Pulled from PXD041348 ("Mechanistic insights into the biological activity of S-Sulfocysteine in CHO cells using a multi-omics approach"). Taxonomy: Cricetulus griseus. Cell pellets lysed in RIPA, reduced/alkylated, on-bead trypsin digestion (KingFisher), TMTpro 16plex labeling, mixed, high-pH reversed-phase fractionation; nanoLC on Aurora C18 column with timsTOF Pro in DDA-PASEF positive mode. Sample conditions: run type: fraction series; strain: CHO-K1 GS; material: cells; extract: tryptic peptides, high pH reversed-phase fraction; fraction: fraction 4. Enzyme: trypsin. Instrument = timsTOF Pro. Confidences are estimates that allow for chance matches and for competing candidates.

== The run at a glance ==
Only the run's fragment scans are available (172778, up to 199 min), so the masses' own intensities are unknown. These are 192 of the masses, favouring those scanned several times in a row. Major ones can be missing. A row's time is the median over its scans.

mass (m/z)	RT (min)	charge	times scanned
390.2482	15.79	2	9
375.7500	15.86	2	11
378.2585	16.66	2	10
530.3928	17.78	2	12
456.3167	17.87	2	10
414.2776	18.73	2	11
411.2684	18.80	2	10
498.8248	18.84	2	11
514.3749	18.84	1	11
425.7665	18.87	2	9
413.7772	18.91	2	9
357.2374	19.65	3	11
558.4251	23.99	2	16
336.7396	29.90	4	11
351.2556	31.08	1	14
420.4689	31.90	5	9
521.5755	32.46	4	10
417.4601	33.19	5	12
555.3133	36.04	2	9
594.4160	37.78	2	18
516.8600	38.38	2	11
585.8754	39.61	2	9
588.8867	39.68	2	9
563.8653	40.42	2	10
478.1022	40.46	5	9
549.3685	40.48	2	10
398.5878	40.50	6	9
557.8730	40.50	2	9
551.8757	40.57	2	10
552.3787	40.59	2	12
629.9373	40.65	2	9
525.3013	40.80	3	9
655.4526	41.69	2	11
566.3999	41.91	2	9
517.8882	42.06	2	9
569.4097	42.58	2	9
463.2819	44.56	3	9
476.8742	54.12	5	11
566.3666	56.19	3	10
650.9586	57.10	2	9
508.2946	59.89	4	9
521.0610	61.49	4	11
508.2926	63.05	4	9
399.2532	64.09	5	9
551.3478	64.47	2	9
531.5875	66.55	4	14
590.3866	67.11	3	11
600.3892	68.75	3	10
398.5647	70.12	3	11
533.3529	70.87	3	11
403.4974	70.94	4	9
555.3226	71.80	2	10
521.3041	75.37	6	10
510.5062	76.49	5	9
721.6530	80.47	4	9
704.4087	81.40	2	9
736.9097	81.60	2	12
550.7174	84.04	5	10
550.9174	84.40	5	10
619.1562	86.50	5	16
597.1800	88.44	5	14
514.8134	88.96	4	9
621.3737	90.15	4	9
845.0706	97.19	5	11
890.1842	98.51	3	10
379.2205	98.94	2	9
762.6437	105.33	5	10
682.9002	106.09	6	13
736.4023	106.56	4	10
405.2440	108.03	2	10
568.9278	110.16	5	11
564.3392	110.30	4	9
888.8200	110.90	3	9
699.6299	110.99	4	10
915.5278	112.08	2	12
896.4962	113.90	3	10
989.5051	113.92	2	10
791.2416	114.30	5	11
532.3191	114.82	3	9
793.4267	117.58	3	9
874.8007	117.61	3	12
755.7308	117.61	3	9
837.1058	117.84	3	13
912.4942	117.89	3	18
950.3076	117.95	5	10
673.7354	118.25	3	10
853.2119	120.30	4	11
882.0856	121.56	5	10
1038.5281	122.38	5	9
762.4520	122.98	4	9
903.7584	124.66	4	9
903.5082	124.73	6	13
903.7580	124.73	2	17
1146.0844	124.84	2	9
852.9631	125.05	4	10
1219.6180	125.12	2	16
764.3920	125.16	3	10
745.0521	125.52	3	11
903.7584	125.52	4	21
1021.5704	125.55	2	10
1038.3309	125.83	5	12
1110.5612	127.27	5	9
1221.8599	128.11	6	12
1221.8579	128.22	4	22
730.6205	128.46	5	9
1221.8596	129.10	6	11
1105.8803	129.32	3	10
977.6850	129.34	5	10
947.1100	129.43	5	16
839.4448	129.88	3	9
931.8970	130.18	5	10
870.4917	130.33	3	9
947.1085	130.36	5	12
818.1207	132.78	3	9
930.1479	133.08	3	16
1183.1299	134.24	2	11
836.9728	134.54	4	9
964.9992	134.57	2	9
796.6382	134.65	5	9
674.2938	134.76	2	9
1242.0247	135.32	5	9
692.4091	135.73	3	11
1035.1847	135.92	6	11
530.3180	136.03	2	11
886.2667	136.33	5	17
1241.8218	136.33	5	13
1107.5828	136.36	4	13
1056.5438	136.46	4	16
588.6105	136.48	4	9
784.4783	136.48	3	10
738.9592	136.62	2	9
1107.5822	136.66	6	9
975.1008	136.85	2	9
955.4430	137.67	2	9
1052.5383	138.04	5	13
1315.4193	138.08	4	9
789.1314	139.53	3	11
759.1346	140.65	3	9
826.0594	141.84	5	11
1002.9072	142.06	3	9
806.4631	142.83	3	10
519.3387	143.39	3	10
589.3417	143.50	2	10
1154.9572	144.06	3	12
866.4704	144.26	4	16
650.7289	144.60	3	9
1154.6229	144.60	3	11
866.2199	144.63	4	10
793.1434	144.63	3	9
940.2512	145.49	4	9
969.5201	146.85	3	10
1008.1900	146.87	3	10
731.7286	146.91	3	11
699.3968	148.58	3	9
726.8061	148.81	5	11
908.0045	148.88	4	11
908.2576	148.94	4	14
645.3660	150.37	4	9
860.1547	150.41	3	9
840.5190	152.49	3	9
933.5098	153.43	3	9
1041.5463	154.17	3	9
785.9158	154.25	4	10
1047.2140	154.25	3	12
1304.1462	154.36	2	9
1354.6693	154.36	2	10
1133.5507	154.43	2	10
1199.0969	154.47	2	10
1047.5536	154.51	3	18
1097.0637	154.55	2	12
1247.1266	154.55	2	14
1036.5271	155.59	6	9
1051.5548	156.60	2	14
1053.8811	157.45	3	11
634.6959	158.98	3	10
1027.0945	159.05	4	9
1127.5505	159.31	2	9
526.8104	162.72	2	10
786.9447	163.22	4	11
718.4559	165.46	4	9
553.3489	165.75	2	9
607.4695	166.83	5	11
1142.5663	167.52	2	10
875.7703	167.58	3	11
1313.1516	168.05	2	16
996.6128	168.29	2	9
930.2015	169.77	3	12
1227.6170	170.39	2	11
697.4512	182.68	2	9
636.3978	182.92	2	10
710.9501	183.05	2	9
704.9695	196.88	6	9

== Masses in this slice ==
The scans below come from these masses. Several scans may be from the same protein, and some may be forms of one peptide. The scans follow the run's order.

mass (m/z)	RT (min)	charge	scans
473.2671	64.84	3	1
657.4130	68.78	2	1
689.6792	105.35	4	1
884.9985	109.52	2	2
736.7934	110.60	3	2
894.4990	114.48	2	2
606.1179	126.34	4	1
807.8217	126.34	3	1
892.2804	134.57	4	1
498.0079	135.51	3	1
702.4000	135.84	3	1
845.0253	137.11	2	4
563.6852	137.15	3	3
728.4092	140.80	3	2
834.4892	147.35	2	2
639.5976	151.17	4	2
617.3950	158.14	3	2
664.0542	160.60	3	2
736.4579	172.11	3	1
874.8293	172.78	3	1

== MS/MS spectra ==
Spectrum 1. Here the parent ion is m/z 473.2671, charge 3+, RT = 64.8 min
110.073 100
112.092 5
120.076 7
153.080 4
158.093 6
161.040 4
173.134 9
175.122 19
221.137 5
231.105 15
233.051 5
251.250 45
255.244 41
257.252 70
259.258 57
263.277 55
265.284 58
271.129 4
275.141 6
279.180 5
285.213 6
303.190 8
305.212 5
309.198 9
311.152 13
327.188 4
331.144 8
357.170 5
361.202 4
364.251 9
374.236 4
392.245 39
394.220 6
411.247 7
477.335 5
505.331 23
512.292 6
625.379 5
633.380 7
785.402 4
Fragment matches: 175.122: y1, 411.247: y3, 512.292: y4, 625.379: y5, 785.402: y6, 392.245: b1, 505.331: b2, 633.380: b3, 158.093: y1-NH3, 394.220: y3-NH3, 364.251: a1, 477.335: a2, 110.073: immonium H, 305.212: whole tag
Interpretation: (tmtpro)-SIQC(cam)LTVHR
Certainty: 0.99
Also possible: none close
Protein: WD repeat-containing protein 1 (Wdr1, A0A9J7EYX9)

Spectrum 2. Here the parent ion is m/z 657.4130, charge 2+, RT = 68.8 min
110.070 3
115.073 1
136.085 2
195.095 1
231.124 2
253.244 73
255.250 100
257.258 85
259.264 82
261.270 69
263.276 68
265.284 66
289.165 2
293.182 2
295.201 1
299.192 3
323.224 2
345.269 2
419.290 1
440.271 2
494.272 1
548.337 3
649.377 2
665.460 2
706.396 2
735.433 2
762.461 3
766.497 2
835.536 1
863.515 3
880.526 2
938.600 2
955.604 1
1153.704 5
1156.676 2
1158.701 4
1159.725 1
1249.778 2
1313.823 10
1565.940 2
Fragment matches: 665.460: y3, 766.497: y4, 938.600: y6, 548.337: b3, 649.377: b4, 762.461: b5, 863.515: b6, 419.290: a2, 1313.823: precursor
Interpretation: (tmtpro)-AATTLTK(tmtpro)
Certainty: 0.90
Also possible: none close
Protein: Condensin complex subunit 2 (Ncaph, A0A9J7JTW2)

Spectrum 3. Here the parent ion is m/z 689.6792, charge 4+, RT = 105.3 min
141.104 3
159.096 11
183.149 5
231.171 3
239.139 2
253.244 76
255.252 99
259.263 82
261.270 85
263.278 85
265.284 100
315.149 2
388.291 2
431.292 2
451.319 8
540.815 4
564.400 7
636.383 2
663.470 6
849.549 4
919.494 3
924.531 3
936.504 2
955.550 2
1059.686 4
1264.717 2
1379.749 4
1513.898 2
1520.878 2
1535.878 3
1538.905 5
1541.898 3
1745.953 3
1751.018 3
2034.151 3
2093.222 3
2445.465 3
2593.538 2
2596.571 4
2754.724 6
Fragment matches: 451.319: y1, 564.400: y2, 663.470: y3, 849.549: y4, 1059.686: y6, 540.815: b4^2+, 1264.717: b6, 636.383: b9^3+, 2093.222: b10
Interpretation: (tmtpro)-DK(tmtpro)NNPSK(tmtpro)PLWVIK(tmtpro)
Certainty: 0.90
Also possible: none close
Protein: WD repeat-containing protein 1 (Wdr1, A0A9J7EYX9)

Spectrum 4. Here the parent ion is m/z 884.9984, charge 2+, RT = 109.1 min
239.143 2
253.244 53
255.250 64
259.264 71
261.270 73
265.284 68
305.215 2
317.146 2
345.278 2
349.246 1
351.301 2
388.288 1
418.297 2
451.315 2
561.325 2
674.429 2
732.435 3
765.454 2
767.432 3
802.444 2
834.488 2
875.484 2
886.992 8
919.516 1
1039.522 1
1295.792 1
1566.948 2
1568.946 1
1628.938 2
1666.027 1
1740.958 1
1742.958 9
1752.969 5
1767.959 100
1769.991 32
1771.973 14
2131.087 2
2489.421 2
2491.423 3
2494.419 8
Fragment matches: nothing assigned
Interpretation: unidentified

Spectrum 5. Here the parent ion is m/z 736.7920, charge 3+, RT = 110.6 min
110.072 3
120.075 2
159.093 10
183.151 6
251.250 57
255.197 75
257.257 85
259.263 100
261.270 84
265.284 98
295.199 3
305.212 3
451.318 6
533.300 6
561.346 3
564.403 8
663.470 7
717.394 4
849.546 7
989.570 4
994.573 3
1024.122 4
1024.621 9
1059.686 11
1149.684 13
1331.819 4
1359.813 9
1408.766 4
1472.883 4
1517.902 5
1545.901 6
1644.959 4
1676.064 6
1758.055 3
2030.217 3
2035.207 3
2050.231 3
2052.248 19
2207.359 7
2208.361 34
Relative to scan 3, the neutral mass is about 547.33 Da lighter. The peaks in common include that scan's y1, y2, y3, y4 and y6. Moved by the same mass: that scan's b6 to 717.394 (b4 here), b10 to 1545.901 (b8 here).
Fragment matches: 451.318: y1, 564.403: y2, 663.470: y3, 849.546: y4, 1059.686: y6, 1676.064: y9, 533.300: b2, 717.394: b4, 1149.684: b5, 1359.813: b7, 1545.901: b8, 1644.959: b9, 1758.055: b10, 1331.819: a7, 1517.902: a8, 2208.361: precursor, 159.093: immonium W, 305.212: whole tag
Interpretation: (tmtpro)-NNPSK(tmtpro)PLWVIK(tmtpro)
Certainty: 0.90
Also possible: none close
Protein: WD repeat-containing protein 1 (Wdr1, A0A9J7EYX9)

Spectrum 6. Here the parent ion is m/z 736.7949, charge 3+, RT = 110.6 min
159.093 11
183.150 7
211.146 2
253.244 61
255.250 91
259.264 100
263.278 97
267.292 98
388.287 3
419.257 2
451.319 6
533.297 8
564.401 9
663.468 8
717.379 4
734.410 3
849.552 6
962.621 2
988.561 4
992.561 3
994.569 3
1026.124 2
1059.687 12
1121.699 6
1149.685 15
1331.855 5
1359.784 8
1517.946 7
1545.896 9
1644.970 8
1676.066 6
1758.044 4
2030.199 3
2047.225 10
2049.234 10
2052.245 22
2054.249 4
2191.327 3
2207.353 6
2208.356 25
The same precursor as scan 5 and at about the same time. The peaks in common include that scan's b9, b10, y1, y2, y3, y4, y6 and y9.
Fragment matches: 451.319: y1, 564.401: y2, 663.468: y3, 849.552: y4, 962.621: y5, 1059.687: y6, 1676.066: y9, 419.257: b1, 533.297: b2, 717.379: b4, 1149.685: b5, 1545.896: b8, 1644.970: b9, 1758.044: b10, 2208.356: precursor, 159.093: immonium W
Interpretation: (tmtpro)-NNPSK(tmtpro)PLWVIK(tmtpro)
Certainty: 0.99
Also possible: none close
Protein: WD repeat-containing protein 1 (Wdr1, A0A9J7EYX9)

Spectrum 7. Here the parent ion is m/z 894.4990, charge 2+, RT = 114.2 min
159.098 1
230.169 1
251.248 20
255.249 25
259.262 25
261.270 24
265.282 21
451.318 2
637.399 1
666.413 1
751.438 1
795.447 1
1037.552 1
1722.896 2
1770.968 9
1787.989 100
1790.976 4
Fragment matches: 451.318: y1, 637.399: y2, 751.438: y3, 666.413: b3, 795.447: b4, 1037.552: b6, 1787.989: precursor
Interpretation: (tmtpro)-FTLENQNWK(tmtpro)
Certainty: 0.90
Also possible: none close
Protein: Condensin complex subunit 2 (Ncaph, A0A9J7JTW2)

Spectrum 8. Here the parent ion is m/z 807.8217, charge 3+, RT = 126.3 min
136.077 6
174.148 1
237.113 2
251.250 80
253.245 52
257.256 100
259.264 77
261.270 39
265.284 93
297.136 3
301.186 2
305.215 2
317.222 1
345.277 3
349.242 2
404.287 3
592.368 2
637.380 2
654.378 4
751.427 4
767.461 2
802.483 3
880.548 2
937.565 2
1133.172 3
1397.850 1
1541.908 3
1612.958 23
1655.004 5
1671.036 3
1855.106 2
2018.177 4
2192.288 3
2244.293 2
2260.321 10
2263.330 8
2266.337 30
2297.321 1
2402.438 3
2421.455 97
Fragment matches: 637.380: y3, 751.427: y4, 592.368: y5^2+, 1397.850: y7, 1541.908: y9, 1655.004: y10, 1855.106: y12, 2018.177: y13, 404.287: b1, 654.378: b3, 767.461: b4, 880.548: b5, 937.565: b6, 1671.036: b10, 2421.455: precursor, 136.077: immonium Y, 305.215: whole tag
Interpretation: (tmtpro)-VYSILGSTLK(tmtpro)NEGK(tmtpro)
Certainty: 0.90
Also possible: none close
Protein: WD repeat-containing protein 1 (Wdr1, A0A9J7EYX9)

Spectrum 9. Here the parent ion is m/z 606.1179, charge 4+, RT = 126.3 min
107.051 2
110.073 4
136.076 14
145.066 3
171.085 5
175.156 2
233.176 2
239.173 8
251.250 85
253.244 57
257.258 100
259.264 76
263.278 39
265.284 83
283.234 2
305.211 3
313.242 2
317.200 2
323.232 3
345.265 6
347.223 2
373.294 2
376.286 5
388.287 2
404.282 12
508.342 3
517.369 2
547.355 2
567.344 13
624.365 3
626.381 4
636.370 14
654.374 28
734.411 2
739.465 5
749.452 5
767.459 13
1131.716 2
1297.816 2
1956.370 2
The same neutral mass as scan 8, at another charge and at about the same time. The peaks in common include scan 8's b1, b3 and b4.
Fragment matches: 508.342: y2, 404.282: b1, 567.344: b2, 654.374: b3, 767.459: b4, 636.370: b3-H2O, 749.452: b4-H2O, 376.286: a1, 626.381: a3, 739.465: a4, 136.076: immonium Y, 305.211: whole tag
Interpretation: (tmtpro)-VYSILGSTLK(tmtpro)NEGK(tmtpro)
Certainty: 0.90
Also possible: none close
Protein: WD repeat-containing protein 1 (Wdr1, A0A9J7EYX9)

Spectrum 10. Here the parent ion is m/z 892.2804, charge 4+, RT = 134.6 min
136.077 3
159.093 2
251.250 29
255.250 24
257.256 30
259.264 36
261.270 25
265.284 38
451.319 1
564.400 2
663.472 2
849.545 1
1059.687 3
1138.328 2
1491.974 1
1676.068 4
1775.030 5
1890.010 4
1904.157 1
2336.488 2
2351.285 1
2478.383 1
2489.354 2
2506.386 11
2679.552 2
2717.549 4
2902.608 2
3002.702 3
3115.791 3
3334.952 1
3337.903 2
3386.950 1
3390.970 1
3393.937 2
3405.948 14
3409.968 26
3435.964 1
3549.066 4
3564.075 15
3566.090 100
Relative to scan 3, the neutral mass is about 810.40 Da heavier. Shared peaks include scan 3's y1, y2, y3, y4 and y6.
Fragment matches: 451.319: y1, 564.400: y2, 663.472: y3, 849.545: y4, 1059.687: y6, 1491.974: y7, 1676.068: y9, 1904.157: y11, 2336.488: y12, 2717.549: b16, 3002.702: b18, 3115.791: b19, 2489.354: b14-H2O, 3566.090: precursor, 136.077: immonium Y, 159.093: immonium W
Interpretation: (tmtpro)-SGYINYLDK(tmtpro)NNPSK(tmtpro)PLWVIK(tmtpro)
Certainty: 0.90
Also possible: none close
Protein: WD repeat-containing protein 1 (Wdr1, A0A9J7EYX9)

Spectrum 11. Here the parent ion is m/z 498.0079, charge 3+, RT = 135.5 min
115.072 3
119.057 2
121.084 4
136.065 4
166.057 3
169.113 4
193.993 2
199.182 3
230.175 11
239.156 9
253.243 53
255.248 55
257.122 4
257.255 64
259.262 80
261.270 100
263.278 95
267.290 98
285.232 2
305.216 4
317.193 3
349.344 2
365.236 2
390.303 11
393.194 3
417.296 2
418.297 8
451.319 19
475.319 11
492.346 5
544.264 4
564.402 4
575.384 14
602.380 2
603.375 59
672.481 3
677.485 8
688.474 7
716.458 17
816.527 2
Fragment matches: 451.319: y1, 564.402: y2, 677.485: y3, 418.297: b1, 475.319: b2, 603.375: b3, 716.458: b4, 390.303: a1, 575.384: a3, 305.216: whole tag
Interpretation: (tmtpro)-IGQIVLLK(tmtpro)
Certainty: 0.99
Also possible: none close
Protein: WD repeat-containing protein 1 (Wdr1, A0A9J7EYX9)

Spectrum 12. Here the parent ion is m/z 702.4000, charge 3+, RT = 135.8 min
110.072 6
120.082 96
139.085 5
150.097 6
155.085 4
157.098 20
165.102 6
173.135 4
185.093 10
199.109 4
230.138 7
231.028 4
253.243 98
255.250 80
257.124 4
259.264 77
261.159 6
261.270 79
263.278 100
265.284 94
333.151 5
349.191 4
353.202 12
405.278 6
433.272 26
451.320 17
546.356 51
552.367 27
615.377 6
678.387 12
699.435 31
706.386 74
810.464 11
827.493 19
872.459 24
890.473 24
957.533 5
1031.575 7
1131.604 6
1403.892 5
Fragment matches: 451.320: y1, 552.367: y2, 699.435: y3, 827.493: y4, 1031.575: y6, 433.272: b1, 546.356: b2, 706.386: b3, 890.473: b5, 1131.604: b8, 810.464: y4-NH3, 957.533: y5-NH3, 872.459: b5-H2O, 405.278: a1, 678.387: a3, 157.098: internal PS-CO, 185.093: internal PS, 120.082: immonium F
Interpretation: (tmtpro)-QLC(cam)PSLAGFQFTK(tmtpro)
Certainty: 0.90
Also possible: none close
Protein: Condensin complex subunit 2 (Ncaph, A0A9J7JTW2)

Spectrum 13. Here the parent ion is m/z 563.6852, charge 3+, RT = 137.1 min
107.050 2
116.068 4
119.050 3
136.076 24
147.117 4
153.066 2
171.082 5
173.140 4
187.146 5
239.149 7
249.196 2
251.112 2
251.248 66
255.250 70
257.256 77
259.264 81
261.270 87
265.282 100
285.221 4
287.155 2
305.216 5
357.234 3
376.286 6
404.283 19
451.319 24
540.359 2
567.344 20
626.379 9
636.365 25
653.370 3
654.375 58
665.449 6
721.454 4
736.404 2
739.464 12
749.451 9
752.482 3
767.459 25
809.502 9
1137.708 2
Compared with scan 9, the neutral mass is about 732.41 Da lighter. The peaks in common include that scan's b1, b2, b3 and b4.
Fragment matches: 451.319: y1, 665.449: y3, 752.482: y4, 809.502: y5, 404.283: b1, 567.344: b2, 654.375: b3, 767.459: b4, 636.365: b3-H2O, 749.451: b4-H2O, 376.286: a1, 626.379: a3, 739.464: a4, 136.076: immonium Y, 305.216: whole tag
Interpretation: (tmtpro)-VYSILGSTLK(tmtpro)
Certainty: 0.99
Also possible: none close
Protein: WD repeat-containing protein 1 (Wdr1, A0A9J7EYX9)

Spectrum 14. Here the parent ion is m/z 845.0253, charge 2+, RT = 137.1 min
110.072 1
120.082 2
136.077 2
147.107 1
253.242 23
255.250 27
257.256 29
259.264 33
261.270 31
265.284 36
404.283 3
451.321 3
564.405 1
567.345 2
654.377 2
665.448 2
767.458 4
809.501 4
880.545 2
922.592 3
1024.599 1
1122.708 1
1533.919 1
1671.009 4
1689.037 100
The same neutral mass as scan 13, in a different charge state and at about the same time. Recurring here: scan 13's b1, b2, b3, b4, y1, y3 and y5.
Fragment matches: 451.321: y1, 564.405: y2, 665.448: y3, 809.501: y5, 922.592: y6, 1122.708: y8, 404.283: b1, 567.345: b2, 654.377: b3, 767.458: b4, 880.545: b5, 1024.599: b7, 1689.037: precursor, 136.077: immonium Y
Interpretation: (tmtpro)-VYSILGSTLK(tmtpro)
Certainty: 0.90
Also possible: none close
Protein: WD repeat-containing protein 1 (Wdr1, A0A9J7EYX9)

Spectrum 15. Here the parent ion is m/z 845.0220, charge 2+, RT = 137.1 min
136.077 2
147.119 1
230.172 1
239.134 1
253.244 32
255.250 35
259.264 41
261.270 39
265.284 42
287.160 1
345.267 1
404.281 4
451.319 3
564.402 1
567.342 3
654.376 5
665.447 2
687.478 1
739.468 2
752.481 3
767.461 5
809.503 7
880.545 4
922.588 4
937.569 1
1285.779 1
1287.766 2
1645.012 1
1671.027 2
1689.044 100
The same neutral mass as scan 13, in a different charge state and at about the same time. Shared peaks include that scan's b1, b2, b3, b4, y1, y3, y4 and y5.
Fragment matches: 451.319: y1, 564.402: y2, 665.447: y3, 752.481: y4, 809.503: y5, 922.588: y6, 404.281: b1, 567.342: b2, 654.376: b3, 767.461: b4, 880.545: b5, 937.569: b6, 739.468: a4, 1689.044: precursor, 136.077: immonium Y
Interpretation: (tmtpro)-VYSILGSTLK(tmtpro)
Certainty: 0.90
Also possible: none close
Protein: WD repeat-containing protein 1 (Wdr1, A0A9J7EYX9)

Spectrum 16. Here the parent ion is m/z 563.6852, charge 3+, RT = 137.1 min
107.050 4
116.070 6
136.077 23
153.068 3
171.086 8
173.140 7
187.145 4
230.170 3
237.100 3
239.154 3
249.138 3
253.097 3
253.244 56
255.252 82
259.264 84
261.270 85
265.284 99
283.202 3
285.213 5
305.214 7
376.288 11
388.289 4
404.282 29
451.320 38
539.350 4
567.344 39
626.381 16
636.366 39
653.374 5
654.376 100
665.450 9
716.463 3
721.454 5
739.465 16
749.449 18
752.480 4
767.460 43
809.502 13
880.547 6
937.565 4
The same precursor as scan 13 and at about the same time. The peaks in common include scan 13's b1, b2, b3, b4, y1, y3, y4 and y5.
Fragment matches: 451.320: y1, 665.450: y3, 752.480: y4, 809.502: y5, 404.282: b1, 567.344: b2, 654.376: b3, 767.460: b4, 880.547: b5, 937.565: b6, 636.366: b3-H2O, 749.449: b4-H2O, 376.288: a1, 539.350: a2, 626.381: a3, 739.465: a4, 136.077: immonium Y, 305.214: whole tag
Interpretation: (tmtpro)-VYSILGSTLK(tmtpro)
Certainty: 0.99
Also possible: none close
Protein: WD repeat-containing protein 1 (Wdr1, A0A9J7EYX9)

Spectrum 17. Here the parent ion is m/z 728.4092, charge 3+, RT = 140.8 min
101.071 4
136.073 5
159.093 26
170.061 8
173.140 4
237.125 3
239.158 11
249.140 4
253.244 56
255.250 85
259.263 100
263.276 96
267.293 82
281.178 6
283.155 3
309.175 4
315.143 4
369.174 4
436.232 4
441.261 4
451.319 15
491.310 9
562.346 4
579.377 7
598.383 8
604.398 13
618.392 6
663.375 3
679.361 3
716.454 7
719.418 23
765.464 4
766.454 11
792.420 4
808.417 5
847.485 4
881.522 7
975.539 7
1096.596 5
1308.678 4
Fragment matches: 451.319: y1, 579.377: y2, 765.464: y3, 491.310: b2, 604.398: b3, 719.418: b4, 847.485: b5, 975.539: b6, 562.346: y2-NH3, 101.071: immonium Q, 159.093: immonium W
Interpretation: (tmtpro)-SVLDQQLGC(cam)LWQK(tmtpro)
Certainty: 0.99
Also possible: none close
Protein: WD repeat-containing protein 1 (Wdr1, A0A9J7EYX9)

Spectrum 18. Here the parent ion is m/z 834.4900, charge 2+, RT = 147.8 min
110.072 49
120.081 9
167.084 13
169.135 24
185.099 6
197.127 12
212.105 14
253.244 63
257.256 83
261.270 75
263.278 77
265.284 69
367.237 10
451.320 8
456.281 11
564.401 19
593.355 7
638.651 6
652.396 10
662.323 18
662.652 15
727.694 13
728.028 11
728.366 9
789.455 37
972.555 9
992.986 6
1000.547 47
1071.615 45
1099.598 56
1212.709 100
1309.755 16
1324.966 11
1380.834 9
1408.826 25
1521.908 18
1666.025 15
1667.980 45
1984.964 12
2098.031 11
Fragment matches: nothing assigned
Interpretation: no peptide assigned

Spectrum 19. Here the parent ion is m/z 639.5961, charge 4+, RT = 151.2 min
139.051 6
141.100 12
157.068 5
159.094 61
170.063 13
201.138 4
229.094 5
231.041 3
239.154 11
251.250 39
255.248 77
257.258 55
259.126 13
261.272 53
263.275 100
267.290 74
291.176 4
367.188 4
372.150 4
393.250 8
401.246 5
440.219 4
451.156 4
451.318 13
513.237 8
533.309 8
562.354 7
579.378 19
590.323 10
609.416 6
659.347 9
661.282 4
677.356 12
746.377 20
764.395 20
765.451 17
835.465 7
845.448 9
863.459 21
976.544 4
Against scan 17, the neutral mass is about 372.15 Da heavier. Shared peaks include scan 17's y1, y2 and y3. Shifted by that mass: scan 17's b2 to 863.459 (b6 here), b3 to 976.544 (b7 here).
Fragment matches: 451.318: y1, 579.378: y2, 765.451: y3, 533.309: b2, 590.323: b3, 677.356: b4, 764.395: b5, 863.459: b6, 976.544: b7, 562.354: y2-NH3, 659.347: b4-H2O, 746.377: b5-H2O, 845.448: b6-H2O, 835.465: a6, 372.150: internal DQQ, 159.094: immonium W
Interpretation: (tmtpro)-PMGSSVLDQQLGC(cam)LWQK(tmtpro)
Certainty: 0.99
Also possible: none close
Protein: WD repeat-containing protein 1 (Wdr1, A0A9J7EYX9)

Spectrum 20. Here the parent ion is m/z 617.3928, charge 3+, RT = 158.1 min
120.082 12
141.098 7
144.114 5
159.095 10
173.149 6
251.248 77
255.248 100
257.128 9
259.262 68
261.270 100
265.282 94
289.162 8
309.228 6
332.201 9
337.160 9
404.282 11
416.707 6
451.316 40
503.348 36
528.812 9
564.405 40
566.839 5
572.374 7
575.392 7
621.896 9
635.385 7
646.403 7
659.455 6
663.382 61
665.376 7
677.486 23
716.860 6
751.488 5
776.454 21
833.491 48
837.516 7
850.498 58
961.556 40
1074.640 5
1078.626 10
Against scan 11, the neutral mass is about 358.15 Da heavier. The peaks in common include that scan's y1, y2 and y3. Shifted by that mass: that scan's b1 to 776.454 (b4 here), b2 to 833.491 (b5 here).
Fragment matches: 451.316: y1, 564.405: y2, 677.486: y3, 404.282: b1, 503.348: b2, 663.382: b3, 776.454: b4, 833.491: b5, 961.556: b6, 1074.640: b7, 635.385: a3
Interpretation: (tmtpro)-VVC(cam)IGQIVLLK(tmtpro)
Certainty: 0.90
Also possible: none close
Protein: WD repeat-containing protein 1 (Wdr1, A0A9J7EYX9)

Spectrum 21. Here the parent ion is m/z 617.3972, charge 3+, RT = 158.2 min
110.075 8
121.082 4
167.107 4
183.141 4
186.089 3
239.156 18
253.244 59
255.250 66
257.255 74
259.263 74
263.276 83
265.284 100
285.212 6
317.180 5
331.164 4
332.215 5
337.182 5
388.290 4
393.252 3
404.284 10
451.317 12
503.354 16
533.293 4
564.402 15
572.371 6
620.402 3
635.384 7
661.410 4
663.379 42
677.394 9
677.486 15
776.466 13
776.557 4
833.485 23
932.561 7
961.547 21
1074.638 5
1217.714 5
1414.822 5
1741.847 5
Same precursor as scan 20 and at about the same time. Recurring here: scan 20's b3, b4, b5, b6, b7, y1, y2 and y3.
Fragment matches: 451.317: y1, 564.402: y2, 677.486: y3, 776.557: y4, 404.284: b1, 503.354: b2, 663.379: b3, 776.466: b4, 833.485: b5, 961.547: b6, 1074.638: b7, 635.384: a3
Interpretation: (tmtpro)-VVC(cam)IGQIVLLK(tmtpro)
Certainty: 0.99
Also possible: none close
Protein: WD repeat-containing protein 1 (Wdr1, A0A9J7EYX9)

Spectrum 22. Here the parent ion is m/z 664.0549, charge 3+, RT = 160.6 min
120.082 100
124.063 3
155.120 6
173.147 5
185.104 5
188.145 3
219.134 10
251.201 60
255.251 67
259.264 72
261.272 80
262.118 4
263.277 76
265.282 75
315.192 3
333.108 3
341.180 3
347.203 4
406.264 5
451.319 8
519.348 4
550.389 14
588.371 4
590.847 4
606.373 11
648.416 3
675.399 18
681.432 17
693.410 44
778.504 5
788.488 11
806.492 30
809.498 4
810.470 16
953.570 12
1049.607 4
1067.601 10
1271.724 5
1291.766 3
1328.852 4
Fragment matches: 451.319: y1, 550.389: y2, 681.432: y3, 810.470: y4, 406.264: b1, 519.348: b2, 606.373: b3, 693.410: b4, 806.492: b5, 953.570: b6, 1067.601: b7, 588.371: b3-H2O, 675.399: b4-H2O, 788.488: b5-H2O, 1049.607: b7-H2O, 778.504: a5, 120.082: immonium F
Interpretation: (tmtpro)-TLSSIFNIEMVK(tmtpro)
Certainty: 0.99
Also possible: none close
Protein: ATP synthase mitochondrial F1 complex assembly factor 1 isoform X1 (Atpaf1, A0A9J7FEP6)

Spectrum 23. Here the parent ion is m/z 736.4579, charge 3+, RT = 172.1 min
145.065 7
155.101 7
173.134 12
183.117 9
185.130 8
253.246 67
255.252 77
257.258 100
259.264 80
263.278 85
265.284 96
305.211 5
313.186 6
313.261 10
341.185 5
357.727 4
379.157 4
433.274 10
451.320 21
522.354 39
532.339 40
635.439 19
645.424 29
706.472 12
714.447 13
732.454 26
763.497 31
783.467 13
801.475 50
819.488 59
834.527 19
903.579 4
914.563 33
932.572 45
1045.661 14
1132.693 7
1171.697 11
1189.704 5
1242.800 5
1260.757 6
Fragment matches: 451.320: y1, 522.354: y2, 635.439: y3, 706.472: y4, 763.497: y5, 834.527: y6, 433.274: b1, 532.339: b2, 645.424: b3, 732.454: b4, 819.488: b5, 932.572: b6, 1045.661: b7, 1132.693: b8, 1189.704: b9, 1260.757: b10, 714.447: b4-H2O, 801.475: b5-H2O, 914.563: b6-H2O, 1171.697: b9-H2O, 185.130: internal AL, 313.186: internal GALA, 305.211: whole tag
Interpretation: (tmtpro)-QVLSSLLSGALAGALAK(tmtpro)
Certainty: 0.99
Also possible: none close
Protein: Mitochondrial coenzyme A transporter SLC25A42 (H671_1g1158, A0A061IRF0)

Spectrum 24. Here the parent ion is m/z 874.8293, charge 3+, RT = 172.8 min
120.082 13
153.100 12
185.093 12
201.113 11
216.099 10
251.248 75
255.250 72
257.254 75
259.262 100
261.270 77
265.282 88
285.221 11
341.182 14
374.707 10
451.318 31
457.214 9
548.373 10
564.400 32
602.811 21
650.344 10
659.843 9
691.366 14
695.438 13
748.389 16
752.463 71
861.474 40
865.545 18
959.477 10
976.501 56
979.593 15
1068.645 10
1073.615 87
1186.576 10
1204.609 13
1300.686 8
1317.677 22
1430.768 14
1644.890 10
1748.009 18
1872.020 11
Fragment matches: nothing assigned
Interpretation: no peptide assigned
Several fragments fit a peptide of similar m/z: (tmtpro)-SNGQGIDPMLLLTNLGMIK(tmtpro)/3 at m/z 875.17, with 451.318: y1, 564.400: y2, 691.366: b4, 748.389: b5, 752.463: y4, 861.474: b6, 865.545: y5, 976.501: b7, 979.593: y6, 1317.677: b10, 1430.768: b11, 1644.890: b13, 1872.020: b15

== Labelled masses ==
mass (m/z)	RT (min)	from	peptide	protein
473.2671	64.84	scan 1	(tmtpro)-SIQC(cam)LTVHR	Wdr1
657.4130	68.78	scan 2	(tmtpro)-AATTLTK(tmtpro)	Ncaph
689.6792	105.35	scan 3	(tmtpro)-DK(tmtpro)NNPSK(tmtpro)PLWVIK(tmtpro)	Wdr1
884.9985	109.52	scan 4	unknown	-
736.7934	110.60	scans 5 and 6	(tmtpro)-NNPSK(tmtpro)PLWVIK(tmtpro)	Wdr1
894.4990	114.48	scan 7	(tmtpro)-FTLENQNWK(tmtpro)	Ncaph
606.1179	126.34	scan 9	(tmtpro)-VYSILGSTLK(tmtpro)NEGK(tmtpro)	Wdr1
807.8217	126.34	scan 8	(tmtpro)-VYSILGSTLK(tmtpro)NEGK(tmtpro)	Wdr1
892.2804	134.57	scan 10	(tmtpro)-SGYINYLDK(tmtpro)NNPSK(tmtpro)PLWVIK(tmtpro)	Wdr1
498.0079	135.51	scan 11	(tmtpro)-IGQIVLLK(tmtpro)	Wdr1
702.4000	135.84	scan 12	(tmtpro)-QLC(cam)PSLAGFQFTK(tmtpro)	Ncaph
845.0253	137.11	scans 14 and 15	(tmtpro)-VYSILGSTLK(tmtpro)	Wdr1
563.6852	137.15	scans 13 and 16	(tmtpro)-VYSILGSTLK(tmtpro)	Wdr1
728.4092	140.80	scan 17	(tmtpro)-SVLDQQLGC(cam)LWQK(tmtpro)	Wdr1
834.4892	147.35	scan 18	unknown	-
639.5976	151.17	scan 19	(tmtpro)-PMGSSVLDQQLGC(cam)LWQK(tmtpro)	Wdr1
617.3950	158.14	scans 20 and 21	(tmtpro)-VVC(cam)IGQIVLLK(tmtpro)	Wdr1
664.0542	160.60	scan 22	(tmtpro)-TLSSIFNIEMVK(tmtpro)	Atpaf1
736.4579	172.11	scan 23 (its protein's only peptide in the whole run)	(tmtpro)-QVLSSLLSGALAGALAK(tmtpro)	Mitochondrial coenzyme A transporter SLC25A42 (A0A061IRF0) (rests on one peptide)
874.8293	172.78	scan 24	unknown	-

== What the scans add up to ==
- Scans 1, 3, 5, 6, 8, 9, 10, 11, 13, 14, 15, 16, 17, 19, 20 and 21: 10 peptides of WD repeat-containing protein 1 (Wdr1, A0A9J7EYX9). These scans cover residues 273-289, 298-317, 322-330, 423-433 and 471-484 of its 606 residues.
- Scans 2, 7 and 12: 3 peptides of Condensin complex subunit 2 (Ncaph, A0A9J7JTW2). These scans cover residues 308-320 and 482-497 of its 734 residues.